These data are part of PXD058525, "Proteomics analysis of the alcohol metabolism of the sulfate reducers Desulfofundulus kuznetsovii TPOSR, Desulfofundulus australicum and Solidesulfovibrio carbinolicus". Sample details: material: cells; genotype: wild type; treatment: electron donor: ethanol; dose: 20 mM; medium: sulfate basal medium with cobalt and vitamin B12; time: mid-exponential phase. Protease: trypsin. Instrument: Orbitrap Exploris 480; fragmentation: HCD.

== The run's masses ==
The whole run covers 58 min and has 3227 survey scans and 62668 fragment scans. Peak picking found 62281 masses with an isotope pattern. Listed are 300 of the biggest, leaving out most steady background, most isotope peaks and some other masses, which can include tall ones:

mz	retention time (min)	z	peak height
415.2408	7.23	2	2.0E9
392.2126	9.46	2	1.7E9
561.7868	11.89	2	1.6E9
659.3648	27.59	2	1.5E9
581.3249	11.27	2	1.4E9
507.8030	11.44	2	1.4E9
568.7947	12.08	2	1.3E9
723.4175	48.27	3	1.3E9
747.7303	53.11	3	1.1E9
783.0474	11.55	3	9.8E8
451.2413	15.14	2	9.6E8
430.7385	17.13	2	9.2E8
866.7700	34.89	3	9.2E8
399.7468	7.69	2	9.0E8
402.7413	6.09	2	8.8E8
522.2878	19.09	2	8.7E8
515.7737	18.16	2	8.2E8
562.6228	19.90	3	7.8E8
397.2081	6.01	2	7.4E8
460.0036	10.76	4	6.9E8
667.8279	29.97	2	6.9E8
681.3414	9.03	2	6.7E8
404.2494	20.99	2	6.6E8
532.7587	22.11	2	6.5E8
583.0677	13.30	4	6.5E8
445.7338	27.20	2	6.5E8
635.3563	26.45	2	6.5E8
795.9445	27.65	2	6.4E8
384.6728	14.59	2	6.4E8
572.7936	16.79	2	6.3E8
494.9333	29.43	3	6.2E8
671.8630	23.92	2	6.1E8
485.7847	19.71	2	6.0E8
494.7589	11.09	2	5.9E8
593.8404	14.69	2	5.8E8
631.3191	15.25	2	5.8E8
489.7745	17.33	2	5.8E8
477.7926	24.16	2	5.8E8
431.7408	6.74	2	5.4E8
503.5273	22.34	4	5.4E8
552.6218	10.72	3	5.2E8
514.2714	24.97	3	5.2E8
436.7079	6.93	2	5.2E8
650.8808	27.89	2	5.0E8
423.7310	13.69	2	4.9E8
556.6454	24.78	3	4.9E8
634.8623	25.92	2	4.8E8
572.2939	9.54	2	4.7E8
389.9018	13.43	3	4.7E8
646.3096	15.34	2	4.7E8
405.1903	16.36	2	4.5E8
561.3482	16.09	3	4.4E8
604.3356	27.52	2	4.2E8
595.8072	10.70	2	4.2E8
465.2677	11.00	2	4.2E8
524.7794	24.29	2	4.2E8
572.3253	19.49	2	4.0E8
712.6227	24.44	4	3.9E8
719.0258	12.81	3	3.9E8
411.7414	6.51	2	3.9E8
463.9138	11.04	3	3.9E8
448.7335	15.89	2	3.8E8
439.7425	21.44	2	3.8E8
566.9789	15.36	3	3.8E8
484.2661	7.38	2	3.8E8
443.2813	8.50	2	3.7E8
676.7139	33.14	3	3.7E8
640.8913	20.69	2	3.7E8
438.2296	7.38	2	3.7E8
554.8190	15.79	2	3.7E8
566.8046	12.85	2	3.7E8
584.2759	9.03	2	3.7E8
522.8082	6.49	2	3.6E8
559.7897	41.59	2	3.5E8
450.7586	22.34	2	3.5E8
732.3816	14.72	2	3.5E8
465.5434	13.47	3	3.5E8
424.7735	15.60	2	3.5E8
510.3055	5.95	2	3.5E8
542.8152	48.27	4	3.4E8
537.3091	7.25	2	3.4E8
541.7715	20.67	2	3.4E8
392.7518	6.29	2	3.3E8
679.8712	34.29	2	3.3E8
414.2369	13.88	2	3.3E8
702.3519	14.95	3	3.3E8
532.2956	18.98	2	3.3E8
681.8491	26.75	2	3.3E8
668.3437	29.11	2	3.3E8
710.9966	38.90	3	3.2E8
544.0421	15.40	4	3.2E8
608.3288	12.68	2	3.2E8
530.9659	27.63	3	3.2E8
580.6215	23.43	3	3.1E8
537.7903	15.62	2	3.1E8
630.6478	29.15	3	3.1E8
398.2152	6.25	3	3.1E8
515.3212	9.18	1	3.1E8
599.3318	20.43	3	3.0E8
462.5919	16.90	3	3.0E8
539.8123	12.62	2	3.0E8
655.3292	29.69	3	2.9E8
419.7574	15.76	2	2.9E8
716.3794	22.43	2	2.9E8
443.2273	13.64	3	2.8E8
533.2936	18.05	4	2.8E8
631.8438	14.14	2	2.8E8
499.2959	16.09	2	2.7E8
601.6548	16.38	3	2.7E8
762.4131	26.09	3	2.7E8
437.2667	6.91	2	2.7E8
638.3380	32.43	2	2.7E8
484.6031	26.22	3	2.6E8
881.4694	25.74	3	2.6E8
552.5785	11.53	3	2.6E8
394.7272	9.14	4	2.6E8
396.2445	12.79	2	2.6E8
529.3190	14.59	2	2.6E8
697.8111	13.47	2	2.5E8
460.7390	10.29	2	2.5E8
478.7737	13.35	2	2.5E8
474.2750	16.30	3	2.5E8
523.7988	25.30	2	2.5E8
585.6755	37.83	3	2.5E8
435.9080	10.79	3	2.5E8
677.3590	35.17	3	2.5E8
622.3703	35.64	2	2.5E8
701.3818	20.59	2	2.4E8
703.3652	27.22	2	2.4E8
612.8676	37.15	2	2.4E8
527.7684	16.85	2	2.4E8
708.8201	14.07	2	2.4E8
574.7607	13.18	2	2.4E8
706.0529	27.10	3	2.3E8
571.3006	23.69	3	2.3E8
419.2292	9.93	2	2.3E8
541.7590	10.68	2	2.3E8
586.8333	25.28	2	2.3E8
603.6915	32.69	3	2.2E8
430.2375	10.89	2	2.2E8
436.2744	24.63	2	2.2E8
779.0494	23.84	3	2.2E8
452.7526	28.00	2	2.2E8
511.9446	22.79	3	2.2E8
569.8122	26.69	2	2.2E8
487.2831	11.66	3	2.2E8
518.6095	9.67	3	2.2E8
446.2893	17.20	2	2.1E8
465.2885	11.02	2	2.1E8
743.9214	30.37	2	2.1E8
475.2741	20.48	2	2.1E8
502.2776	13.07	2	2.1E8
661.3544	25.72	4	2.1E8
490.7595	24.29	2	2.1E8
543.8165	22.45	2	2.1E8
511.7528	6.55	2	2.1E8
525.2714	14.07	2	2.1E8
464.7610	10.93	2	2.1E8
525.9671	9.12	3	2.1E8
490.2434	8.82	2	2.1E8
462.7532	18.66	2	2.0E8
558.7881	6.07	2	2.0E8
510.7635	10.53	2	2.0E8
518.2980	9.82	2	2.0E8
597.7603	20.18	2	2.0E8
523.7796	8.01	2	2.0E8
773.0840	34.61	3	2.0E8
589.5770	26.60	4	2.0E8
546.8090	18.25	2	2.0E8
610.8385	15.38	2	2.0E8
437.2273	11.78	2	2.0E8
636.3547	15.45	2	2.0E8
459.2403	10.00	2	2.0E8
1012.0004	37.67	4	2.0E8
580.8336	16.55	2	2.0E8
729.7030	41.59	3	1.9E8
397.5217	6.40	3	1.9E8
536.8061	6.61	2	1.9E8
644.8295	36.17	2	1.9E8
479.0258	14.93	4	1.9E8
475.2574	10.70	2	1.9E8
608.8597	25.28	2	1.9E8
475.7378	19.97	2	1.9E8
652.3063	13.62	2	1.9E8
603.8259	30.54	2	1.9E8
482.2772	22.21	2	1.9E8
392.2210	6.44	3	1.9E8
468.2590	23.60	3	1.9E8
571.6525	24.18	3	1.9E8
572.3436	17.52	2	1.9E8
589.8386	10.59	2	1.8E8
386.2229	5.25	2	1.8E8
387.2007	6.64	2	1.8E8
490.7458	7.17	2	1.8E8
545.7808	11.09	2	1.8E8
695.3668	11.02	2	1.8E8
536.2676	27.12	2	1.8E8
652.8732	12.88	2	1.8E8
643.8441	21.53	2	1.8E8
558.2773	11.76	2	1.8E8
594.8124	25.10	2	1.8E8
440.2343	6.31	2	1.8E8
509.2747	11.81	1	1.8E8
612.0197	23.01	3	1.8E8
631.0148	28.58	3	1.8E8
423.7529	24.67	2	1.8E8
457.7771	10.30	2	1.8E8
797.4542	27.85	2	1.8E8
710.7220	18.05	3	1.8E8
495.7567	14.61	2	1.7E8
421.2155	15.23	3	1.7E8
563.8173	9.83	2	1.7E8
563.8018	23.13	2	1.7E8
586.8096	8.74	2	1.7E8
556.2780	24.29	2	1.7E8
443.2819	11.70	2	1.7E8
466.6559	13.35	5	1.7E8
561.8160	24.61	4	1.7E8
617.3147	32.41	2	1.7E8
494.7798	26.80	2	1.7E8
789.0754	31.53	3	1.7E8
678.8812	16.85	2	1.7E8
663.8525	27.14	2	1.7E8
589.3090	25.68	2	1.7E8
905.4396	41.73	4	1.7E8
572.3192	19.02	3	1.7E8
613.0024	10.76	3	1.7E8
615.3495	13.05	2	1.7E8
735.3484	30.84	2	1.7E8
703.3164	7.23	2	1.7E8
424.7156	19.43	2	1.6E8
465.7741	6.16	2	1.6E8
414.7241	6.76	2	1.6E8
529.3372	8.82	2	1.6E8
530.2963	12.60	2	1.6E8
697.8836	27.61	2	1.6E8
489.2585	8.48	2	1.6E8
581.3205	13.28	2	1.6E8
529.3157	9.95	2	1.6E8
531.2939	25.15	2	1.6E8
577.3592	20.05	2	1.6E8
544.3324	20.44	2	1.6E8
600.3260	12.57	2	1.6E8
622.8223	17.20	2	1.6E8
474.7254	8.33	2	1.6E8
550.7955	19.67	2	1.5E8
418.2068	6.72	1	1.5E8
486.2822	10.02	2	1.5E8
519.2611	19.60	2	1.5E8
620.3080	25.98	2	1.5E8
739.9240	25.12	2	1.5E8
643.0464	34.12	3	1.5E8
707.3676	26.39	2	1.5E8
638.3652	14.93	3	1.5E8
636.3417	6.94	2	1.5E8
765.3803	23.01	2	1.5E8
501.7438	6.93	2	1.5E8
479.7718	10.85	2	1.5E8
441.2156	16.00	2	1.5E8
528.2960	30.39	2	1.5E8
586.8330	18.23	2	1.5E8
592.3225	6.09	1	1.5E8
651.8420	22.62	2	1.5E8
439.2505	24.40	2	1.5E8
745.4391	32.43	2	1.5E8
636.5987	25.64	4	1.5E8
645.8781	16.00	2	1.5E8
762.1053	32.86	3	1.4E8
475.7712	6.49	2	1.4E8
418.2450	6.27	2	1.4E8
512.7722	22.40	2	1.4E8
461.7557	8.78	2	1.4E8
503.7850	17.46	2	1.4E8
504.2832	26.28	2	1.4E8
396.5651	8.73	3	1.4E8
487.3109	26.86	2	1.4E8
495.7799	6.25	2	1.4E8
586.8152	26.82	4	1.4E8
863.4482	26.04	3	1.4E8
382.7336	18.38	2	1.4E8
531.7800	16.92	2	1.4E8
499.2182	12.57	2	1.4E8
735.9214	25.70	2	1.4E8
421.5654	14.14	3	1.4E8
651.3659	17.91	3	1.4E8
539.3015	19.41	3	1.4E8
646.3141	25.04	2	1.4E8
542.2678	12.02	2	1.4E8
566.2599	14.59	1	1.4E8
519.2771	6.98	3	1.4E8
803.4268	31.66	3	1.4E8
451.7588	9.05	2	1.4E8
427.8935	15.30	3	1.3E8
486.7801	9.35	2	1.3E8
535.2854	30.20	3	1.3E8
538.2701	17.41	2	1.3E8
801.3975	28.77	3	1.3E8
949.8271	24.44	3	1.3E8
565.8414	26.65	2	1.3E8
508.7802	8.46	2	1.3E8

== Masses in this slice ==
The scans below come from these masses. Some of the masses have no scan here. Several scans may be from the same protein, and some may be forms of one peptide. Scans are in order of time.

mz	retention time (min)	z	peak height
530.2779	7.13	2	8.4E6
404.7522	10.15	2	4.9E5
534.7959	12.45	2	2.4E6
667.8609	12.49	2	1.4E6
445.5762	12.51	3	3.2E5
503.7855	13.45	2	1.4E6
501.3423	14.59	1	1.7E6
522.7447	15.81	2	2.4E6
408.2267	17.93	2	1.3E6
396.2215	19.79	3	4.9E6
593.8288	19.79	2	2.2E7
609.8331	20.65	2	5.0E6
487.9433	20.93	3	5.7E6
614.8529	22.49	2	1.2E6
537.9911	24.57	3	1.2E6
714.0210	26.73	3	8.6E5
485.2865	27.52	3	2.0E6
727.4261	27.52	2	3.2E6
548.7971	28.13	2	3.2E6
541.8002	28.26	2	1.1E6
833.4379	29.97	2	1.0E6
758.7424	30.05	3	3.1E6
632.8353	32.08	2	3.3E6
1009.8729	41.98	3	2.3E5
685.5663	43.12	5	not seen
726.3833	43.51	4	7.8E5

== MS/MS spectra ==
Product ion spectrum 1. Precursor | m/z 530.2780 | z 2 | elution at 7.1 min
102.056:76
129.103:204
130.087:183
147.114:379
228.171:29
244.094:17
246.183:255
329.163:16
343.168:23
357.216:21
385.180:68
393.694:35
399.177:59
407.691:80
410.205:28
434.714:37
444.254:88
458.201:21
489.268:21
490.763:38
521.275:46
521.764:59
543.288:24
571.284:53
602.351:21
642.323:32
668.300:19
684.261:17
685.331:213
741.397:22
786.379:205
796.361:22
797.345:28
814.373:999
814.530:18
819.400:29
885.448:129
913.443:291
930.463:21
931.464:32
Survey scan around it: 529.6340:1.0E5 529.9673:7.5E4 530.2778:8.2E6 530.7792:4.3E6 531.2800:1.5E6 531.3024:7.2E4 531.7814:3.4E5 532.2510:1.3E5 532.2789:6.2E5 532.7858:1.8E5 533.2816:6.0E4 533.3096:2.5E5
Peptide call: GDRELNEVK
Confidence: high, 99%
Annotation: [(814.373, "b7+"), (147.114, "y1+"), (913.443, "b8+"), (246.183, "y2+"), (685.331, "b6+"), (786.379, "a7+"), (129.103, "y1-H2O+"), (130.087, "y1-NH3+"), (885.448, "a8+"), (444.254, "y7++"), (407.691, "b7++"), (102.056, "Imm-E"), (521.764, "parent-NH3++"), (399.177, "b7-NH3++"), (571.284, "b5+"), (521.275, "parent-H2O++"), (228.171, "y2-H2O+"), (797.345, "b7-NH3+"), (543.288, "a5+"), (343.168, "b6++"), (796.361, "b7-H2O+"), (458.201, "b4+"), (489.268, "y4+"), (357.216, "y3-H2O+"), (602.351, "y5+"), (668.300, "b6-NH3+"), (244.094, "int NE"), (329.163, "b3+")]

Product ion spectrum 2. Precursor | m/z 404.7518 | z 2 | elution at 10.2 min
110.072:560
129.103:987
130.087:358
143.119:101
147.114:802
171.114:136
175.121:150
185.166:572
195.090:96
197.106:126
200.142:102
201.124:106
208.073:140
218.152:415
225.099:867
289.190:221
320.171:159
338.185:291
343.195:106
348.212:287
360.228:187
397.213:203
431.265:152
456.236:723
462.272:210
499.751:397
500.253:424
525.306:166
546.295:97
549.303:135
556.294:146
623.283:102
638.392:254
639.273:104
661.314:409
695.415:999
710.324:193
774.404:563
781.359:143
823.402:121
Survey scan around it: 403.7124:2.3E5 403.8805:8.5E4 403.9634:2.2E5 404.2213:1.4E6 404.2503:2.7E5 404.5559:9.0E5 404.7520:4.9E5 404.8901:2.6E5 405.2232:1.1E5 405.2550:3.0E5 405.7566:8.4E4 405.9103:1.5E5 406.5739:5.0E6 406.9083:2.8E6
Peptide call: LGLKYSK
Confidence: high, 99%
Annotation: [(695.415, "y6+"), (129.103, "y1-H2O+"), (147.114, "y1+"), (130.087, "y1-NH3+"), (348.212, "y6++"), (638.392, "y5+"), (462.272, "int GLKY"), (397.213, "y3+"), (525.306, "y4+"), (171.114, "b2+"), (143.119, "a2+")]
Probable co-eluting peptide: VISHLDDAAAAK (3+), giving y2+ 218.152, y3+ 289.190, y4+ 360.228, y5+ 431.265, y6+ 546.295, y8+ 774.404

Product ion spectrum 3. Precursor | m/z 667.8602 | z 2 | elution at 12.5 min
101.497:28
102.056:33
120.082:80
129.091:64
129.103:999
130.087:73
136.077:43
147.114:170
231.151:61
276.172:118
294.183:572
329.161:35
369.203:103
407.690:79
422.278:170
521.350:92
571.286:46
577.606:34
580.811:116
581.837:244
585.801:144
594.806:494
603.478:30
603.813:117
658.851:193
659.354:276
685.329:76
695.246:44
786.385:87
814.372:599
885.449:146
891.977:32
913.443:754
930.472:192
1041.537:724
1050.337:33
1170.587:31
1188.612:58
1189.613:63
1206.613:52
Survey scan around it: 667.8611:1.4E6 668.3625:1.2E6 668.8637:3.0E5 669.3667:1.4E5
Relative to scan 1, this peptide measures about 275.16 Da heavier. Recurring here: scan 1's b3+, b5+, b6+, b7+, b7++, b8+ and y1+. Moved by the same mass, divided by the ion's charge: that scan's y2+ to 521.350 (y4+ here), y7++ to 581.837 (y9++ here).
Peptide call: GDRELNEVKFK
Confidence: high, 99%
Annotation: [(129.103, "y1-H2O+"), (913.443, "b8+"), (1041.537, "b9+"), (814.372, "b7+"), (294.183, "y2+"), (594.806, "b10++"), (659.354, "parent-NH3++"), (581.837, "y9++"), (658.851, "parent-H2O++"), (147.114, "y1+"), (422.278, "y3+"), (885.449, "a8+"), (585.801, "b10-H2O++"), (276.172, "y2-H2O+"), (521.350, "y4+"), (120.082, "Imm-F"), (407.690, "b7++"), (685.329, "b6+"), (130.087, "y1-NH3+"), (1189.613, "b10+ 13C"), (1188.612, "b10+"), (571.286, "b5+"), (329.161, "b3+"), (102.056, "Imm-E"), (1170.587, "b10-H2O+")]

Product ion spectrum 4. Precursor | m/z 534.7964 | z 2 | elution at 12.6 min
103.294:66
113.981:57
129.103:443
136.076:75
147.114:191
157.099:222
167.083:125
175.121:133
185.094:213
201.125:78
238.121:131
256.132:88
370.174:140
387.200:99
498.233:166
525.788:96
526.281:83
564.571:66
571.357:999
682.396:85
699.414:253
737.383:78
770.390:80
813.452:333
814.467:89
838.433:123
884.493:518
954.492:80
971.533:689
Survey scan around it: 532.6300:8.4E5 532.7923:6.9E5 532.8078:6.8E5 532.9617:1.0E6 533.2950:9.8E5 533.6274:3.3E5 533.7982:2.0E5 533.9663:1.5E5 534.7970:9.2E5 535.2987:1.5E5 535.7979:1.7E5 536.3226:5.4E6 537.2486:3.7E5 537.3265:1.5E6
Peptide call: PSANQPLSVR
Confidence: high, 99%
Annotation: [(571.357, "y5+"), (971.533, "y9+"), (884.493, "y8+"), (813.452, "y7+"), (699.414, "y6+"), (157.099, "a2+"), (185.094, "b2+"), (498.233, "b5+"), (370.174, "b4+"), (175.121, "y1+"), (238.121, "b3-H2O+"), (167.083, "b2-H2O+"), (525.788, "parent-H2O++"), (256.132, "b3+"), (682.396, "y6-NH3+"), (526.281, "parent-NH3++"), (954.492, "y9-NH3+"), (201.125, "int LS")]

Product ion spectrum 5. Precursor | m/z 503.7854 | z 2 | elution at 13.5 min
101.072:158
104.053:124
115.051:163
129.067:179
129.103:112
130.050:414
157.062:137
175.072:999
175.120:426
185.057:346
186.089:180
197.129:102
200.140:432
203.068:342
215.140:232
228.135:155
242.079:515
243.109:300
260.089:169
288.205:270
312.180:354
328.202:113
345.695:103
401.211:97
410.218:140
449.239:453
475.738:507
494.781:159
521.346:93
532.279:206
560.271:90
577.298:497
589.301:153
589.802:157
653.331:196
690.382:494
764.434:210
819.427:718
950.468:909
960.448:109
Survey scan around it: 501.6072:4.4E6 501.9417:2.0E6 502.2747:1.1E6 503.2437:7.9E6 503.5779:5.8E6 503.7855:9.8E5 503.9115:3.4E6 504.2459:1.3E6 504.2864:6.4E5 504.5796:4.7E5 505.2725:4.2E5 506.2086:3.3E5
Peptide call: ELNEVKFK
Confidence: low, 45%
Annotation: [(215.140, "a2+"), (764.434, "y6+"), (494.781, "parent-H2O++"), (129.103, "y1-H2O+"), (521.346, "y4+")]
Probable co-eluting peptide: DSGANIMEIQHHR (3+), giving y1+ 175.120, b2+ 203.068, b3+ 260.089, y2+ 312.180, y3+ 449.239, y4+ 577.298, y5+ 690.382, y6+ 819.427, y7+ 950.468

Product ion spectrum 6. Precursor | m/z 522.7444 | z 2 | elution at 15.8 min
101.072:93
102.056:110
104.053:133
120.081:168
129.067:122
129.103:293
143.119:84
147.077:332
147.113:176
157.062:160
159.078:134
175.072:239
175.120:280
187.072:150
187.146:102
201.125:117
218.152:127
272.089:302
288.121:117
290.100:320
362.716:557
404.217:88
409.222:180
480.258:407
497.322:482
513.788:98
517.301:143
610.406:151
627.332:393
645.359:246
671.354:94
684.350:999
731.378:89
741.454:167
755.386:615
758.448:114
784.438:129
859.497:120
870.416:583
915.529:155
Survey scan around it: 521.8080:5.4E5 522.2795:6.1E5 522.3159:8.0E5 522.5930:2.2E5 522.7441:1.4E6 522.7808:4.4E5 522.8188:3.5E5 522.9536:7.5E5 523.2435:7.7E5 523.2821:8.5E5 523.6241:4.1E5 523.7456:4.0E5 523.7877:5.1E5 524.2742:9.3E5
Peptide call: SSDAGFAYAR
Confidence: high, 99%
Annotation: [(684.350, "y6+"), (755.386, "y7+"), (870.416, "y8+"), (480.258, "y4+"), (627.332, "y5+"), (147.077, "a2+"), (290.100, "b3+"), (272.089, "b3-H2O+"), (175.120, "y1+"), (175.072, "b2+"), (409.222, "y3+"), (120.081, "Imm-F"), (157.062, "b2-H2O+"), (129.067, "int AG"), (101.072, "int AG-CO")]
Probable co-eluting peptide: ADTIQLADAK (2+), giving y1+ 147.113, b2+ 187.072, y2+ 218.152, b3+ 288.121, y4+ 404.217, y5+ 517.301, y6+ 645.359, y7+ 758.448, y8+ 859.497

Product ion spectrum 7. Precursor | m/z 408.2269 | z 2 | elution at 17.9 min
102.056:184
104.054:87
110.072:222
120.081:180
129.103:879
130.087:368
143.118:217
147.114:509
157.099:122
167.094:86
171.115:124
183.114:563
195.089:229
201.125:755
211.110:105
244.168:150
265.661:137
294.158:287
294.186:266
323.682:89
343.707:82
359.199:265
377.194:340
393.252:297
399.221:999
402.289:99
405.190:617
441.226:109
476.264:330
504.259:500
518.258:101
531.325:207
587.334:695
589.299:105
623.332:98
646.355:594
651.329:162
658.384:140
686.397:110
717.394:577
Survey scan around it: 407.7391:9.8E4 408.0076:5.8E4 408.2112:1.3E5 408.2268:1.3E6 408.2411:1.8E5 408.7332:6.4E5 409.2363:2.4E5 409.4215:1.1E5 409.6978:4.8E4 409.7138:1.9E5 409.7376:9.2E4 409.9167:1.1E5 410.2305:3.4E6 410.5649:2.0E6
Peptide call: EVGHVFK
Confidence: high, 99%
Annotation: [(399.221, "parent-H2O++"), (129.103, "y1-H2O+"), (201.125, "a2+"), (587.334, "y5+"), (405.190, "b4-H2O+"), (147.114, "y1+"), (504.259, "b5-H2O+"), (130.087, "y1-NH3+"), (393.252, "y3+"), (294.158, "int VGH"), (294.186, "y2+"), (195.089, "int GH"), (110.072, "Imm-H"), (102.056, "a1+"), (120.081, "Imm-F"), (651.329, "b6-H2O+"), (265.661, "y4++"), (157.099, "int VG"), (686.397, "y6+"), (441.226, "int GHVF"), (211.110, "b2-H2O+"), (167.094, "int GH-CO"), (343.707, "y6++")]

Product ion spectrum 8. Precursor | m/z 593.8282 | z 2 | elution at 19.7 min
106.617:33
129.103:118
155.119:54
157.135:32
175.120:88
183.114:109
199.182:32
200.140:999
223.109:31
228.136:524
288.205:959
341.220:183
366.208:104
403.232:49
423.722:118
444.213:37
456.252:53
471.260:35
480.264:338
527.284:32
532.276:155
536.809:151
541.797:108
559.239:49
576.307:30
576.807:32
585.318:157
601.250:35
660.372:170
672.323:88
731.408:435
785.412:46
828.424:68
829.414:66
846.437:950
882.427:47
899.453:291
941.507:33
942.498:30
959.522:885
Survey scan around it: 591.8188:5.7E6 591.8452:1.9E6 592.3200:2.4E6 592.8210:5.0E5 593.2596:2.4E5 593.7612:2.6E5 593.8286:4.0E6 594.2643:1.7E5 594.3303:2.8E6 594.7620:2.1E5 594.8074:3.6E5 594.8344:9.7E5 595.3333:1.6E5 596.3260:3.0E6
Peptide call: NLLDAKEDLR
Confidence: high, 99%
Annotation: [(200.140, "a2+"), (288.205, "y2+"), (846.437, "y7+"), (959.522, "y8+"), (228.136, "b2+"), (731.408, "y6+"), (480.264, "y8++"), (899.453, "b8+"), (341.220, "b3+"), (660.372, "y5+"), (585.318, "parent-NH3++"), (532.276, "y4+"), (536.809, "y9++"), (423.722, "y7++"), (366.208, "y6++"), (175.120, "y1+"), (828.424, "y7-H2O+"), (829.414, "y7-NH3+"), (456.252, "b4+"), (403.232, "y3+"), (882.427, "b8-NH3+"), (444.213, "int DAKE"), (471.260, "y8-H2O++"), (941.507, "y8-H2O+"), (527.284, "b5+"), (942.498, "y8-NH3+")]

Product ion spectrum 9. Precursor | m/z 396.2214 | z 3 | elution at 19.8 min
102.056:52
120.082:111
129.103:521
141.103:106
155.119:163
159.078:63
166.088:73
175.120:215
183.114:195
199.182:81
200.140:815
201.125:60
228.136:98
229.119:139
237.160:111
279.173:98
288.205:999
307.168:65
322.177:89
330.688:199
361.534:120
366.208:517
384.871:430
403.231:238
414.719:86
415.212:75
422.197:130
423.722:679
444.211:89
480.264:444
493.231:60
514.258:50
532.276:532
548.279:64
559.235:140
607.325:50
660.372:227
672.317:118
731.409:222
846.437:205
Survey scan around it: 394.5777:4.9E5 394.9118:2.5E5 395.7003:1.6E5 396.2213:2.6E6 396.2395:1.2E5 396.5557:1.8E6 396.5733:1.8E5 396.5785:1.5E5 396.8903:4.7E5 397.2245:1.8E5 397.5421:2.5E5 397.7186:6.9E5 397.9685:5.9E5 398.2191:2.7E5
The same neutral mass as scan 8, at another charge and at about the same time. Recurring here: scan 8's y3+, y4+, y5+, y6+, y6++, y7+, y7++ and y8++.
Peptide call: NLLDAKEDLR
Confidence: high, 99%
Annotation: [(288.205, "y2+"), (200.140, "a2+"), (423.722, "y7++"), (532.276, "y4+"), (366.208, "y6++"), (480.264, "y8++"), (403.231, "y3+"), (660.372, "y5+"), (731.409, "y6+"), (175.120, "y1+"), (846.437, "y7+"), (330.688, "y5++"), (229.119, "int LD"), (228.136, "b2+"), (322.177, "y5-NH3++"), (444.211, "int DAKE"), (414.719, "y7-H2O++"), (415.212, "y7-NH3++"), (201.125, "int LD-CO"), (102.056, "Imm-E")]

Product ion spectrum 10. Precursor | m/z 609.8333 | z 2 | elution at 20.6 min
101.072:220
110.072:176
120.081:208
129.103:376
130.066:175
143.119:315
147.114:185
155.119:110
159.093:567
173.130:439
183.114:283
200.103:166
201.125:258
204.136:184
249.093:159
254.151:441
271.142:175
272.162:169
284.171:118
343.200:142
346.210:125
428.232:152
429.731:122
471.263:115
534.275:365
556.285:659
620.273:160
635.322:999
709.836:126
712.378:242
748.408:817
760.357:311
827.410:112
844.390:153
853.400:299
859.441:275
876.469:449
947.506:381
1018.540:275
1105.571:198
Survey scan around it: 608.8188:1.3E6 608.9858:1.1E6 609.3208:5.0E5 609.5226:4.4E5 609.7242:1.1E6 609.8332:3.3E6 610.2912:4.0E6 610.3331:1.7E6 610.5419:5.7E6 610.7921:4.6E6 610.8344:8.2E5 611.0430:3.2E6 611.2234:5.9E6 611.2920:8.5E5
Peptide call: LSAAQITGMQAK
Confidence: high, 99%
Annotation: [(635.322, "y6+"), (748.408, "y7+"), (876.469, "y8+"), (254.151, "b3-H2O+"), (173.130, "a2+"), (947.506, "y9+"), (129.103, "y1-H2O+"), (534.275, "y5+"), (183.114, "b2-H2O+"), (859.441, "y8-NH3+"), (1018.540, "y10+"), (201.125, "b2+"), (101.072, "Imm-Q"), (1105.571, "y11+"), (147.114, "y1+"), (271.142, "int AAQ"), (272.162, "b3+"), (200.103, "int AQ"), (343.200, "b4+"), (346.210, "y3+"), (429.731, "y8-H2O++"), (471.263, "b5+")]

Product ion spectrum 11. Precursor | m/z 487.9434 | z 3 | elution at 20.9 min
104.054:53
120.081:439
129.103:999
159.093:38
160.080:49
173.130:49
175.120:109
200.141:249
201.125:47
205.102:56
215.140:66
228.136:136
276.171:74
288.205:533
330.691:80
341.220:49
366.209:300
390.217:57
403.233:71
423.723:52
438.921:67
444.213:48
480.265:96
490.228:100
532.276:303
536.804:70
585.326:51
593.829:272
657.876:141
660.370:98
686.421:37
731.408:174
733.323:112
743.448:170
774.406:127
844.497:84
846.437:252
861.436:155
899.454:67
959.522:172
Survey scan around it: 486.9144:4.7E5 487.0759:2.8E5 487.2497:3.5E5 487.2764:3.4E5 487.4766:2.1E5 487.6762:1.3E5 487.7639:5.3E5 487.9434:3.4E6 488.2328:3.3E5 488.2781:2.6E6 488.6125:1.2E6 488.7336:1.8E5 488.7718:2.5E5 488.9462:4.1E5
Relative to scan 9, this peptide measures about 275.17 Da heavier. Shared peaks include scan 9's y2+, y3+, y4+, y5+, y5++, y7+, y7++ and y8++.
Peptide call: FKNLLDAKEDLR
Confidence: high, 99%
Annotation: [(288.205, "y2+"), (120.081, "Imm-F"), (532.276, "y4+"), (366.209, "b6++"), (593.829, "y10++"), (846.437, "y7+"), (200.141, "int AK"), (731.408, "b6+"), (959.522, "y8+"), (657.876, "y11++"), (228.136, "int NL"), (175.120, "y1+"), (660.370, "y5+"), (480.265, "y8++"), (330.691, "y5++"), (276.171, "b2+"), (403.233, "y3+"), (536.804, "y9++"), (438.921, "y11+++"), (390.217, "b3+"), (423.723, "y7++"), (341.220, "int NLL"), (444.213, "int DAKE")]

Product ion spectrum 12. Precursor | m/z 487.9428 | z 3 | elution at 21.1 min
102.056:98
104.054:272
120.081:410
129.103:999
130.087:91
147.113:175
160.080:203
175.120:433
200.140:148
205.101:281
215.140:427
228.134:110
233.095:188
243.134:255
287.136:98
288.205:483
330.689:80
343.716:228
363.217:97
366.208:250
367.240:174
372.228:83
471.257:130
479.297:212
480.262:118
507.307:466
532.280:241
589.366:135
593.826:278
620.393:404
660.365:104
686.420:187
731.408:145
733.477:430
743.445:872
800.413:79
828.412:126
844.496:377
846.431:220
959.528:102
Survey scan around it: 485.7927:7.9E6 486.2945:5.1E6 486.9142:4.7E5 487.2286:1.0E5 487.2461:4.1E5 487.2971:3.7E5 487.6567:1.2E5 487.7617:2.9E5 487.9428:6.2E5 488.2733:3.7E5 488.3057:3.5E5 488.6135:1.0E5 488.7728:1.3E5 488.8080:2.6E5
The same precursor as scan 11 and at about the same time. Recurring here: that scan's y2+, y4+, y5+, y5++, y7+, y8+, y8++ and y10++.
Peptide call: FKNLLDAKEDLR
Confidence: high, 99%
Annotation: [(288.205, "y2+"), (175.120, "y1+"), (120.081, "Imm-F"), (593.826, "y10++"), (366.208, "b6++"), (532.280, "y4+"), (846.431, "y7+"), (731.408, "b6+"), (471.257, "y8-H2O++"), (828.412, "y7-H2O+"), (480.262, "y8++"), (660.365, "y5+"), (959.528, "y8+"), (102.056, "Imm-E"), (330.689, "y5++")]

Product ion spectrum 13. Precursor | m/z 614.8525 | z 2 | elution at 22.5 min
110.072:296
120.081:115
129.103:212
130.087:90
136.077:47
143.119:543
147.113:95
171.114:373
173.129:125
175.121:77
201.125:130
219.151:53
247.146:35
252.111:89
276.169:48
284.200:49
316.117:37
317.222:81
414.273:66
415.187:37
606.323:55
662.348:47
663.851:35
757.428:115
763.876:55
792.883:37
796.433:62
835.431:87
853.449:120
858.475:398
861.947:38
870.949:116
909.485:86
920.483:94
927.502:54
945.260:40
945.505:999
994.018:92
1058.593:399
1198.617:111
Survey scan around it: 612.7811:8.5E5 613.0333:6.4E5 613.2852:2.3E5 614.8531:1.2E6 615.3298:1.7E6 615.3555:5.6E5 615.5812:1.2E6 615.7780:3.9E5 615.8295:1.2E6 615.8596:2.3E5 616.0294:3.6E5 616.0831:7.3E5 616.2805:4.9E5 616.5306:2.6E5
Peptide call: GLLSATPEAITR
Confidence: very low, 35%
Annotation: [(945.505, "y9+"), (143.119, "a2+"), (1058.593, "y10+"), (858.475, "y8+"), (171.114, "b2+"), (201.125, "int LS"), (173.129, "int LS-CO"), (175.121, "y1+"), (927.502, "y9-H2O+"), (284.200, "b3+"), (276.169, "y2+")]

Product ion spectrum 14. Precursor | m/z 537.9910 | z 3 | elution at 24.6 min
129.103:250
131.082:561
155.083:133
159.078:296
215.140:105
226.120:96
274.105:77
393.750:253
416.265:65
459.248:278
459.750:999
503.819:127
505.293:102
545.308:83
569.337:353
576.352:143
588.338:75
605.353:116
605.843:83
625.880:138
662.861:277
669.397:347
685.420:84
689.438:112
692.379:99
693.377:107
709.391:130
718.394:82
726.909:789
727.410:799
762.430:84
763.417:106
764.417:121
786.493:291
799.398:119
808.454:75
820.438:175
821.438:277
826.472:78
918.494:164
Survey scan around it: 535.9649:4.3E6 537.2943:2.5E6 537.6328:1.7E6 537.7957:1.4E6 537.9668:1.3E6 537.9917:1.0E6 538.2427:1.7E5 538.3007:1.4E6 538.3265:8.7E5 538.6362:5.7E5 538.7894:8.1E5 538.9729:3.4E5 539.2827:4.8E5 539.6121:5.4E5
Peptide call: ELGLKGEVPLFKGPK
Confidence: fairly high, 90%
Annotation: [(727.410, "b7+"), (786.493, "y7+"), (393.750, "y7++"), (129.103, "y1-H2O+"), (576.352, "y5+"), (709.391, "b7-H2O+"), (689.438, "y6+"), (215.140, "a2+"), (685.420, "y13++"), (826.472, "b8+"), (808.454, "b8-H2O+")]
Probable co-eluting peptide: GVPGAFEGALR (2+), giving y4+ 416.265, y5+ 545.308, y6+ 692.379, y7+ 763.417, y8+ 820.438

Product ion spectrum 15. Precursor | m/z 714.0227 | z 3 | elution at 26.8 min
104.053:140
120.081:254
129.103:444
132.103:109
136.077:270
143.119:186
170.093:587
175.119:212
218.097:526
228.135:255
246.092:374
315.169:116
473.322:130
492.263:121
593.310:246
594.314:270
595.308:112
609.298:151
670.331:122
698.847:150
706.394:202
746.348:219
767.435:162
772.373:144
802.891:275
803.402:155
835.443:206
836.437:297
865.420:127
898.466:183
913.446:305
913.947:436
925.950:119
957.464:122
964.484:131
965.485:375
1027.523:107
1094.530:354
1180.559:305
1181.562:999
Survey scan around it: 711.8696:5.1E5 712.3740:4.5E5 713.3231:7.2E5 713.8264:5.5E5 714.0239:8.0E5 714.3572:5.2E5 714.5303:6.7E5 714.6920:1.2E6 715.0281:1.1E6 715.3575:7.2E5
Peptide call: INSPGGAFGPSQEMYMAVKR
Confidence: high, 99%
Annotation: [(913.947, "y17++ 13C"), (913.446, "y17++"), (136.077, "Imm-Y"), (228.135, "b2+"), (120.081, "Imm-F"), (175.119, "y1+"), (898.466, "y7+"), (767.435, "y6+"), (609.298, "y17+++"), (698.847, "y12++"), (772.373, "y13++"), (104.053, "Imm-M"), (473.322, "y4+"), (670.331, "y11++"), (315.169, "b3+"), (1027.523, "y8+")]
Probable co-eluting peptide: NMSEEEITSMVR (2+), giving b2+ 246.092, y4+ 492.263, y5+ 593.310, y6+ 706.394, y7+ 835.443, y8+ 964.484, y10+ 1180.559

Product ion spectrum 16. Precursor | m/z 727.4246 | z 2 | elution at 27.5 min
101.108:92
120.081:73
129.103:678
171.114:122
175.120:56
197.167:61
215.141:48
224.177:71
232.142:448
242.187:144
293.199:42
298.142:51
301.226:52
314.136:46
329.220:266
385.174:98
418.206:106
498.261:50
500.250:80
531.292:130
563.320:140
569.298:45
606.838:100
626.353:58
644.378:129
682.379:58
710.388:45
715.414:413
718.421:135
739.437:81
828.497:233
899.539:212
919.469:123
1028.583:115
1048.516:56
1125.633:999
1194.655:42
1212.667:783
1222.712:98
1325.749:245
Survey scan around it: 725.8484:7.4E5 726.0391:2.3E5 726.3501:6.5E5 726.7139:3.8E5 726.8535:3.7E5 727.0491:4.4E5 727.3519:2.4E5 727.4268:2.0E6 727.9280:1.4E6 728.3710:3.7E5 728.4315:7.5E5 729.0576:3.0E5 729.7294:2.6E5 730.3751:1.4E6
Peptide call: KLSPEAIALIADGR
Confidence: high, 99%
Annotation: [(1125.633, "y11+"), (1212.667, "y12+"), (232.142, "y2+"), (715.414, "y7+"), (329.220, "b3+"), (1325.749, "y13+"), (828.497, "y8+"), (899.539, "y9+"), (242.187, "b2+"), (563.320, "y11++"), (718.421, "parent-H2O++"), (531.292, "y5+"), (644.378, "y6+"), (1028.583, "y10+"), (418.206, "y4+"), (606.838, "y12++"), (385.174, "int SPEA"), (1222.712, "b12+"), (101.108, "a1+"), (739.437, "b7+"), (224.177, "b2-H2O+"), (626.353, "b6+"), (175.120, "y1+"), (301.226, "a3+"), (298.142, "int PEA"), (314.136, "int SPE"), (1194.655, "y12-H2O+")]

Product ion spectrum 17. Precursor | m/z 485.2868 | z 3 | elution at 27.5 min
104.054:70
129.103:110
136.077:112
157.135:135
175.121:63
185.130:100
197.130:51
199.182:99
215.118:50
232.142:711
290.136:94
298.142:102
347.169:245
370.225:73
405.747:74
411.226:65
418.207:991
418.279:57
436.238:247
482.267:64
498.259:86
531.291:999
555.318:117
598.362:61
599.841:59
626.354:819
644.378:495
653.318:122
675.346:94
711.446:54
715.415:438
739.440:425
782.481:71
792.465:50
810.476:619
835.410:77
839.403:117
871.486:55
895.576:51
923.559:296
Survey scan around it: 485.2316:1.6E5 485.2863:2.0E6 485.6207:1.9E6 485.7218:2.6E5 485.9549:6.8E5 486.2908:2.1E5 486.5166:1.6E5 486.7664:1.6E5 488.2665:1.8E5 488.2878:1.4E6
The same neutral mass as scan 16, in a different charge state and at about the same time. Recurring here: that scan's b6+, b7+, y1+, y2+, y4+, y5+, y6+ and y7+.
Peptide call: KLSPEAIALIADGR
Confidence: high, 99%
Annotation: [(531.291, "y5+"), (418.207, "y4+"), (626.354, "b6+"), (232.142, "y2+"), (810.476, "b8+"), (644.378, "y6+"), (715.415, "y7+"), (739.440, "b7+"), (923.559, "b9+"), (347.169, "y3+"), (157.135, "int AI-CO"), (555.318, "b5+"), (298.142, "int PEA"), (185.130, "int AI"), (405.747, "b8++"), (370.225, "b7++"), (782.481, "a8+"), (411.226, "int PEAI"), (482.267, "int PEAIA"), (175.121, "y1+"), (598.362, "a6+"), (711.446, "a7+"), (792.465, "b8-H2O+"), (215.118, "y2-NH3+")]

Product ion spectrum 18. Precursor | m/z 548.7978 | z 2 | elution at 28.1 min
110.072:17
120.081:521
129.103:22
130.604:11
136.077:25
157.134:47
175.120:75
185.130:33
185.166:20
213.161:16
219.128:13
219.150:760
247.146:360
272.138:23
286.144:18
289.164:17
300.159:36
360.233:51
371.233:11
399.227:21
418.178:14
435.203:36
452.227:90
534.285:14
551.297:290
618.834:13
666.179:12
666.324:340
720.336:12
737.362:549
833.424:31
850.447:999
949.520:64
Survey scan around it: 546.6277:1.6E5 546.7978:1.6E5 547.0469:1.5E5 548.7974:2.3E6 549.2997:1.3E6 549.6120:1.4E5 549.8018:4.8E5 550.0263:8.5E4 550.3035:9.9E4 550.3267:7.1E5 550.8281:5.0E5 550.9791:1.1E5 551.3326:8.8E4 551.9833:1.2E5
Peptide call: FVLADVYNR
Confidence: high, 99%
Annotation: [(850.447, "y7+"), (219.150, "a2+"), (737.362, "y6+"), (120.081, "Imm-F"), (247.146, "b2+"), (666.324, "y5+"), (551.297, "y4+"), (452.227, "y3+"), (175.120, "y1+"), (949.520, "y8+"), (360.233, "b3+"), (157.134, "int LA-CO"), (435.203, "y3-NH3+"), (300.159, "int LAD"), (185.130, "int LA"), (833.424, "y7-NH3+"), (136.077, "Imm-Y"), (272.138, "y2-NH3+"), (399.227, "int VLAD"), (185.166, "int VL-CO"), (286.144, "int ADV"), (289.164, "y2+"), (213.161, "int VL"), (720.336, "y6-NH3+")]

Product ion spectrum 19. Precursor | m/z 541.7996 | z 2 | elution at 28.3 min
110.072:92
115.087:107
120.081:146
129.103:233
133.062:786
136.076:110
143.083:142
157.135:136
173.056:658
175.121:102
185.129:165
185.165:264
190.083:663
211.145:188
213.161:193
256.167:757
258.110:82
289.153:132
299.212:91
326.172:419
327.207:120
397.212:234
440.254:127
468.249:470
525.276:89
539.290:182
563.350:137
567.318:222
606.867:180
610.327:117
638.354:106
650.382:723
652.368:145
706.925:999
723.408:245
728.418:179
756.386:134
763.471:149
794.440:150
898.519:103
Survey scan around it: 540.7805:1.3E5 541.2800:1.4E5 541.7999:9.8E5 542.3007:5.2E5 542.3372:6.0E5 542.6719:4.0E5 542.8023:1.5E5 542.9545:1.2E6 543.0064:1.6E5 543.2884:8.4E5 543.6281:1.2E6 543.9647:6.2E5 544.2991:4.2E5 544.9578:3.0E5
Peptide call: AALAPLDAAVGN
Confidence: high, 99%
Annotation: [(133.062, "y1+"), (256.167, "b3+"), (190.083, "y2+"), (173.056, "y2-NH3+"), (468.249, "int PLDAA"), (326.172, "int PLD"), (723.408, "b8+"), (397.212, "int APLD"), (567.318, "int PLDAAV"), (794.440, "b9+"), (652.368, "b7+"), (143.083, "b2+"), (756.386, "y8+"), (289.153, "y3+"), (327.207, "b4+"), (115.087, "a2+"), (299.212, "a4+"), (258.110, "int DAA")]

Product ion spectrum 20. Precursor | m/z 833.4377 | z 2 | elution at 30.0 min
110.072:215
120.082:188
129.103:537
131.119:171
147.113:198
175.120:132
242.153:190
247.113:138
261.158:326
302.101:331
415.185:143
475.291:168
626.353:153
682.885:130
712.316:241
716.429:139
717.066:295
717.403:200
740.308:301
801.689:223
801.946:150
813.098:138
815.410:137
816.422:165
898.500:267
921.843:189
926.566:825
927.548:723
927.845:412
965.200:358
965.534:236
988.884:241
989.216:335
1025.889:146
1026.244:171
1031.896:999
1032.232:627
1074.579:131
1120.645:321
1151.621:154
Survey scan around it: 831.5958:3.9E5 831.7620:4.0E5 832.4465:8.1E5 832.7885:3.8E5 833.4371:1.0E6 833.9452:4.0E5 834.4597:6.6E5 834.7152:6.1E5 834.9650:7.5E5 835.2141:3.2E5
Peptide call: DADLMGHPIQLTLGGK
Confidence: high, 99%
Annotation: [(926.566, "y9+"), (129.103, "y1-H2O+"), (302.101, "b3+"), (261.158, "y3+"), (1120.645, "y11+"), (740.308, "b7+"), (712.316, "a7+"), (110.072, "Imm-H"), (147.113, "y1+"), (475.291, "y5+"), (626.353, "y12++"), (415.185, "b4+"), (716.429, "y7+"), (682.885, "y13++")]

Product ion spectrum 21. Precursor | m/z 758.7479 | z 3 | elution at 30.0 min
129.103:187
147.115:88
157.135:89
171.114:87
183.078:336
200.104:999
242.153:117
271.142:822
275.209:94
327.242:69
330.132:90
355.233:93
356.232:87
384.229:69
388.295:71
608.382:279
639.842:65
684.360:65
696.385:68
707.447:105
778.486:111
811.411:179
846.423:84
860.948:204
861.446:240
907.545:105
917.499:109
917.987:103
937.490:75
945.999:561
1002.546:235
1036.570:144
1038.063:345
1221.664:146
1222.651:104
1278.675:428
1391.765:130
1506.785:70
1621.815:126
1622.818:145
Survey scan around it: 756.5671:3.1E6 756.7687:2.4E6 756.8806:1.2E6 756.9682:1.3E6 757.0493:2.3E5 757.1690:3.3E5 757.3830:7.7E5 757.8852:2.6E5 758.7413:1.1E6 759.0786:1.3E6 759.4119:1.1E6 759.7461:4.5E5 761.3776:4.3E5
Peptide call: AQAIGLVDDLGGQEEAVGYLKK
Confidence: fairly high, 90%
Annotation: [(200.104, "b2+"), (271.142, "b3+"), (945.999, "y18++"), (1278.675, "y12+"), (1038.063, "y20++"), (183.078, "b2-NH3+"), (608.382, "y5+"), (861.446, "y16++ 13C"), (1002.546, "y19++"), (860.948, "y16++"), (129.103, "y1-H2O+"), (811.411, "y15++"), (1221.664, "y11+"), (1622.818, "y15+ 13C"), (1036.570, "y9+"), (1391.765, "y13+"), (1621.815, "y15+"), (242.153, "int AIG"), (778.486, "y7+"), (917.499, "y17++"), (707.447, "y6+"), (275.209, "y2+"), (355.233, "int AIGL"), (330.132, "int VDD"), (147.115, "y1+"), (356.232, "a4+"), (171.114, "int IG"), (937.490, "y18-NH3++"), (388.295, "y3+"), (1506.785, "y14+"), (384.229, "b4+"), (696.385, "y13++"), (639.842, "y12++")]

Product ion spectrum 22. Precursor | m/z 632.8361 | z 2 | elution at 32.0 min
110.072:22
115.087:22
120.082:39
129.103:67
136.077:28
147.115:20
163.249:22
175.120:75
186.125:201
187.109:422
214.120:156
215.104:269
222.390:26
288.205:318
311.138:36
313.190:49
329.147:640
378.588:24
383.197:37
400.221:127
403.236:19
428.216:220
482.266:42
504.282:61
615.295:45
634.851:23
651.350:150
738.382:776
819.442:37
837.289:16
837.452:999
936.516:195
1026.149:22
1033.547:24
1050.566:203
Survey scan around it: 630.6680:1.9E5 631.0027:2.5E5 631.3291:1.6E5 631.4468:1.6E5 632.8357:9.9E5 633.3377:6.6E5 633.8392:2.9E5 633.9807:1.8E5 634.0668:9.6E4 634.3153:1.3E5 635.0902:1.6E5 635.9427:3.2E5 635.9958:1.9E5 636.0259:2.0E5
Peptide call: DVNVVSFTDLR
Confidence: high, 99%
Annotation: [(837.452, "y7+"), (738.382, "y6+"), (329.147, "b3+"), (187.109, "a2+"), (288.205, "y2+"), (215.104, "b2+"), (428.216, "b4+"), (1050.566, "y9+"), (186.125, "int VN-CO"), (936.516, "y8+"), (214.120, "int VN"), (651.350, "y5+"), (400.221, "a4+"), (175.120, "y1+"), (504.282, "y4+"), (313.190, "int VNV"), (120.082, "Imm-F"), (819.442, "y7-H2O+"), (311.138, "b3-H2O+"), (1033.547, "y9-NH3+"), (403.236, "y3+")]

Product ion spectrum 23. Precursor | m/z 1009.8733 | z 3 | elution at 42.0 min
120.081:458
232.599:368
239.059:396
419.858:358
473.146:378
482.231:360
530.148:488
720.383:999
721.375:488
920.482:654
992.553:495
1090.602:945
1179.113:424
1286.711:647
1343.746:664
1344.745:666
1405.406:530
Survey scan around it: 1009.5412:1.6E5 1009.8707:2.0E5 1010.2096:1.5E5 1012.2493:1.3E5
Peptide call: LATPEEVTAATGAPVGFAGPVGLSLPVYADR selected as M+1
Confidence: low, 60%
Annotation: [(1090.602, "y10+"), (1344.745, "y13+ 13C"), (1343.746, "y13+"), (920.482, "y8+"), (1286.711, "y12+"), (120.081, "Imm-F")]

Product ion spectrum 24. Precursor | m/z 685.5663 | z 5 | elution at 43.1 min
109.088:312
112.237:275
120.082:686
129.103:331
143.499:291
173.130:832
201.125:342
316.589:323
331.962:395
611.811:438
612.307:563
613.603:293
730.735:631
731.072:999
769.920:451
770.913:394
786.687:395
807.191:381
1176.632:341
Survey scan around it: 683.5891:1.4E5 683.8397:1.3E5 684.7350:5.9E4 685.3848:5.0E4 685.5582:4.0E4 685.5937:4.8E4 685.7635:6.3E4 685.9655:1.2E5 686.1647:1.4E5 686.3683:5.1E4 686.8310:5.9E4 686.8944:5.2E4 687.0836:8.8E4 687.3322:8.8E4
Peptide call: no peptide assigned

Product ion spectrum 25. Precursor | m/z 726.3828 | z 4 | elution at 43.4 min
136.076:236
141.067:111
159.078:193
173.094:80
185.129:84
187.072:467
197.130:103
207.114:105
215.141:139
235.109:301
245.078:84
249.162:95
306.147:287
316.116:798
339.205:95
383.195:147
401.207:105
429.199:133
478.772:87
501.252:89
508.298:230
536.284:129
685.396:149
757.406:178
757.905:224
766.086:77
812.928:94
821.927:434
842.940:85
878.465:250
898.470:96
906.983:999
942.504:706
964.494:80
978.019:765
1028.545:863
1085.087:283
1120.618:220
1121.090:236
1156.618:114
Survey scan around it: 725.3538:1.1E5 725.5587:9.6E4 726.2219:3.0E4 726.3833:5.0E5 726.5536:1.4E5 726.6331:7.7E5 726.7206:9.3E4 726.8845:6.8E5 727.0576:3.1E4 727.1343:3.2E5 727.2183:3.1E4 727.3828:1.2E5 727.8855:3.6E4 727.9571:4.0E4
Peptide call: ADEIYAALTAAGIETLLDDRDERPGVK
Confidence: high, 99%
Annotation: [(906.983, "y16++"), (1028.545, "y19++"), (316.116, "b3+"), (978.019, "y18++"), (942.504, "y17++"), (187.072, "b2+"), (821.927, "y14++"), (235.109, "int YA"), (306.147, "int YAA"), (1085.087, "y20++"), (878.465, "y15++"), (136.076, "Imm-Y"), (757.905, "y13++ 13C"), (159.078, "a2+"), (757.406, "y13++"), (685.396, "y6+"), (215.141, "int LT"), (429.199, "b4+"), (536.284, "y9++"), (401.207, "a4+"), (207.114, "int YA-CO"), (197.130, "int LT-H2O"), (898.470, "y16-NH3++"), (812.928, "y14-H2O++"), (478.772, "y8++"), (185.129, "int AL"), (245.078, "int DE"), (173.094, "int TA")]

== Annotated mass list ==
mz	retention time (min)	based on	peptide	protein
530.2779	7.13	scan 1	GDRELNEVK	proS
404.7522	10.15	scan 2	LGLKYSK	proS
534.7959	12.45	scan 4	PSANQPLSVR	sppA
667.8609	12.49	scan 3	GDRELNEVKFK	proS
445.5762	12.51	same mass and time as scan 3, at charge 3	GDRELNEVKFK	proS
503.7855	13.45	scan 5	ELNEVKFK (only a guess)	proS, if the peptide is right
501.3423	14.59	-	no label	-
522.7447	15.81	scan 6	SSDAGFAYAR	Sel1 repeat family protein (A0A4P6HNL4)
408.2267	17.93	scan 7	EVGHVFK	proS
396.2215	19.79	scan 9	NLLDAKEDLR	proS
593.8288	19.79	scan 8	NLLDAKEDLR	proS
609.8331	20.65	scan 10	LSAAQITGMQAK	Sel1 repeat family protein (A0A4P6HNL4)
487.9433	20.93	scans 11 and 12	FKNLLDAKEDLR	proS
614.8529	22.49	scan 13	GLLSATPEAITR (only a guess)	-
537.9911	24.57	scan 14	ELGLKGEVPLFKGPK	sppA
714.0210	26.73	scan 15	INSPGGAFGPSQEMYMAVKR	sppA
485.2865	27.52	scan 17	KLSPEAIALIADGR	sppA
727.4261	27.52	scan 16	KLSPEAIALIADGR	sppA
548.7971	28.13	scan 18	FVLADVYNR	Sel1 repeat family protein (A0A4P6HNL4)
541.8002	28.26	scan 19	AALAPLDAAVGN	Sel1 repeat family protein (A0A4P6HNL4)
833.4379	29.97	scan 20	DADLMGHPIQLTLGGK	proS
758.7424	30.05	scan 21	AQAIGLVDDLGGQEEAVGYLKK	sppA
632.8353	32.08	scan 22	DVNVVSFTDLR	proS
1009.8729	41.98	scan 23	LATPEEVTAATGAPVGFAGPVGLSLPVYADR selected as M+1 (uncertain)	proS, if the peptide is right
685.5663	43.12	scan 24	no label	-
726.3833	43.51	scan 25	ADEIYAALTAAGIETLLDDRDERPGVK	proS

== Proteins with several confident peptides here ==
- Scans 1, 2, 3, 7, 8, 9, 11, 12, 20, 22 and 25: 9 peptides of Proline--tRNA ligase (proS, A0A4P6HQB2, Solidesulfovibrio carbinolicus). These scans cover residues 296-316, 374-384, 406-419, 488-514 and 517-532 of its 575 residues. Scans 5 and 23 may belong here too.
- Scans 4, 14, 15, 16, 17 and 21: 5 peptides of Signal peptide peptidase SppA (sppA, A0A4P6HI07, Solidesulfovibrio carbinolicus). These scans cover residues 2-11, 90-109, 215-228 and 235-271 of its 312 residues.
- Scans 6, 10, 18 and 19: 4 peptides of Sel1 repeat family protein (C3Y92_10485, A0A4P6HNL4, Solidesulfovibrio carbinolicus). These scans cover residues 97-115 and 159-182 of its 182 residues.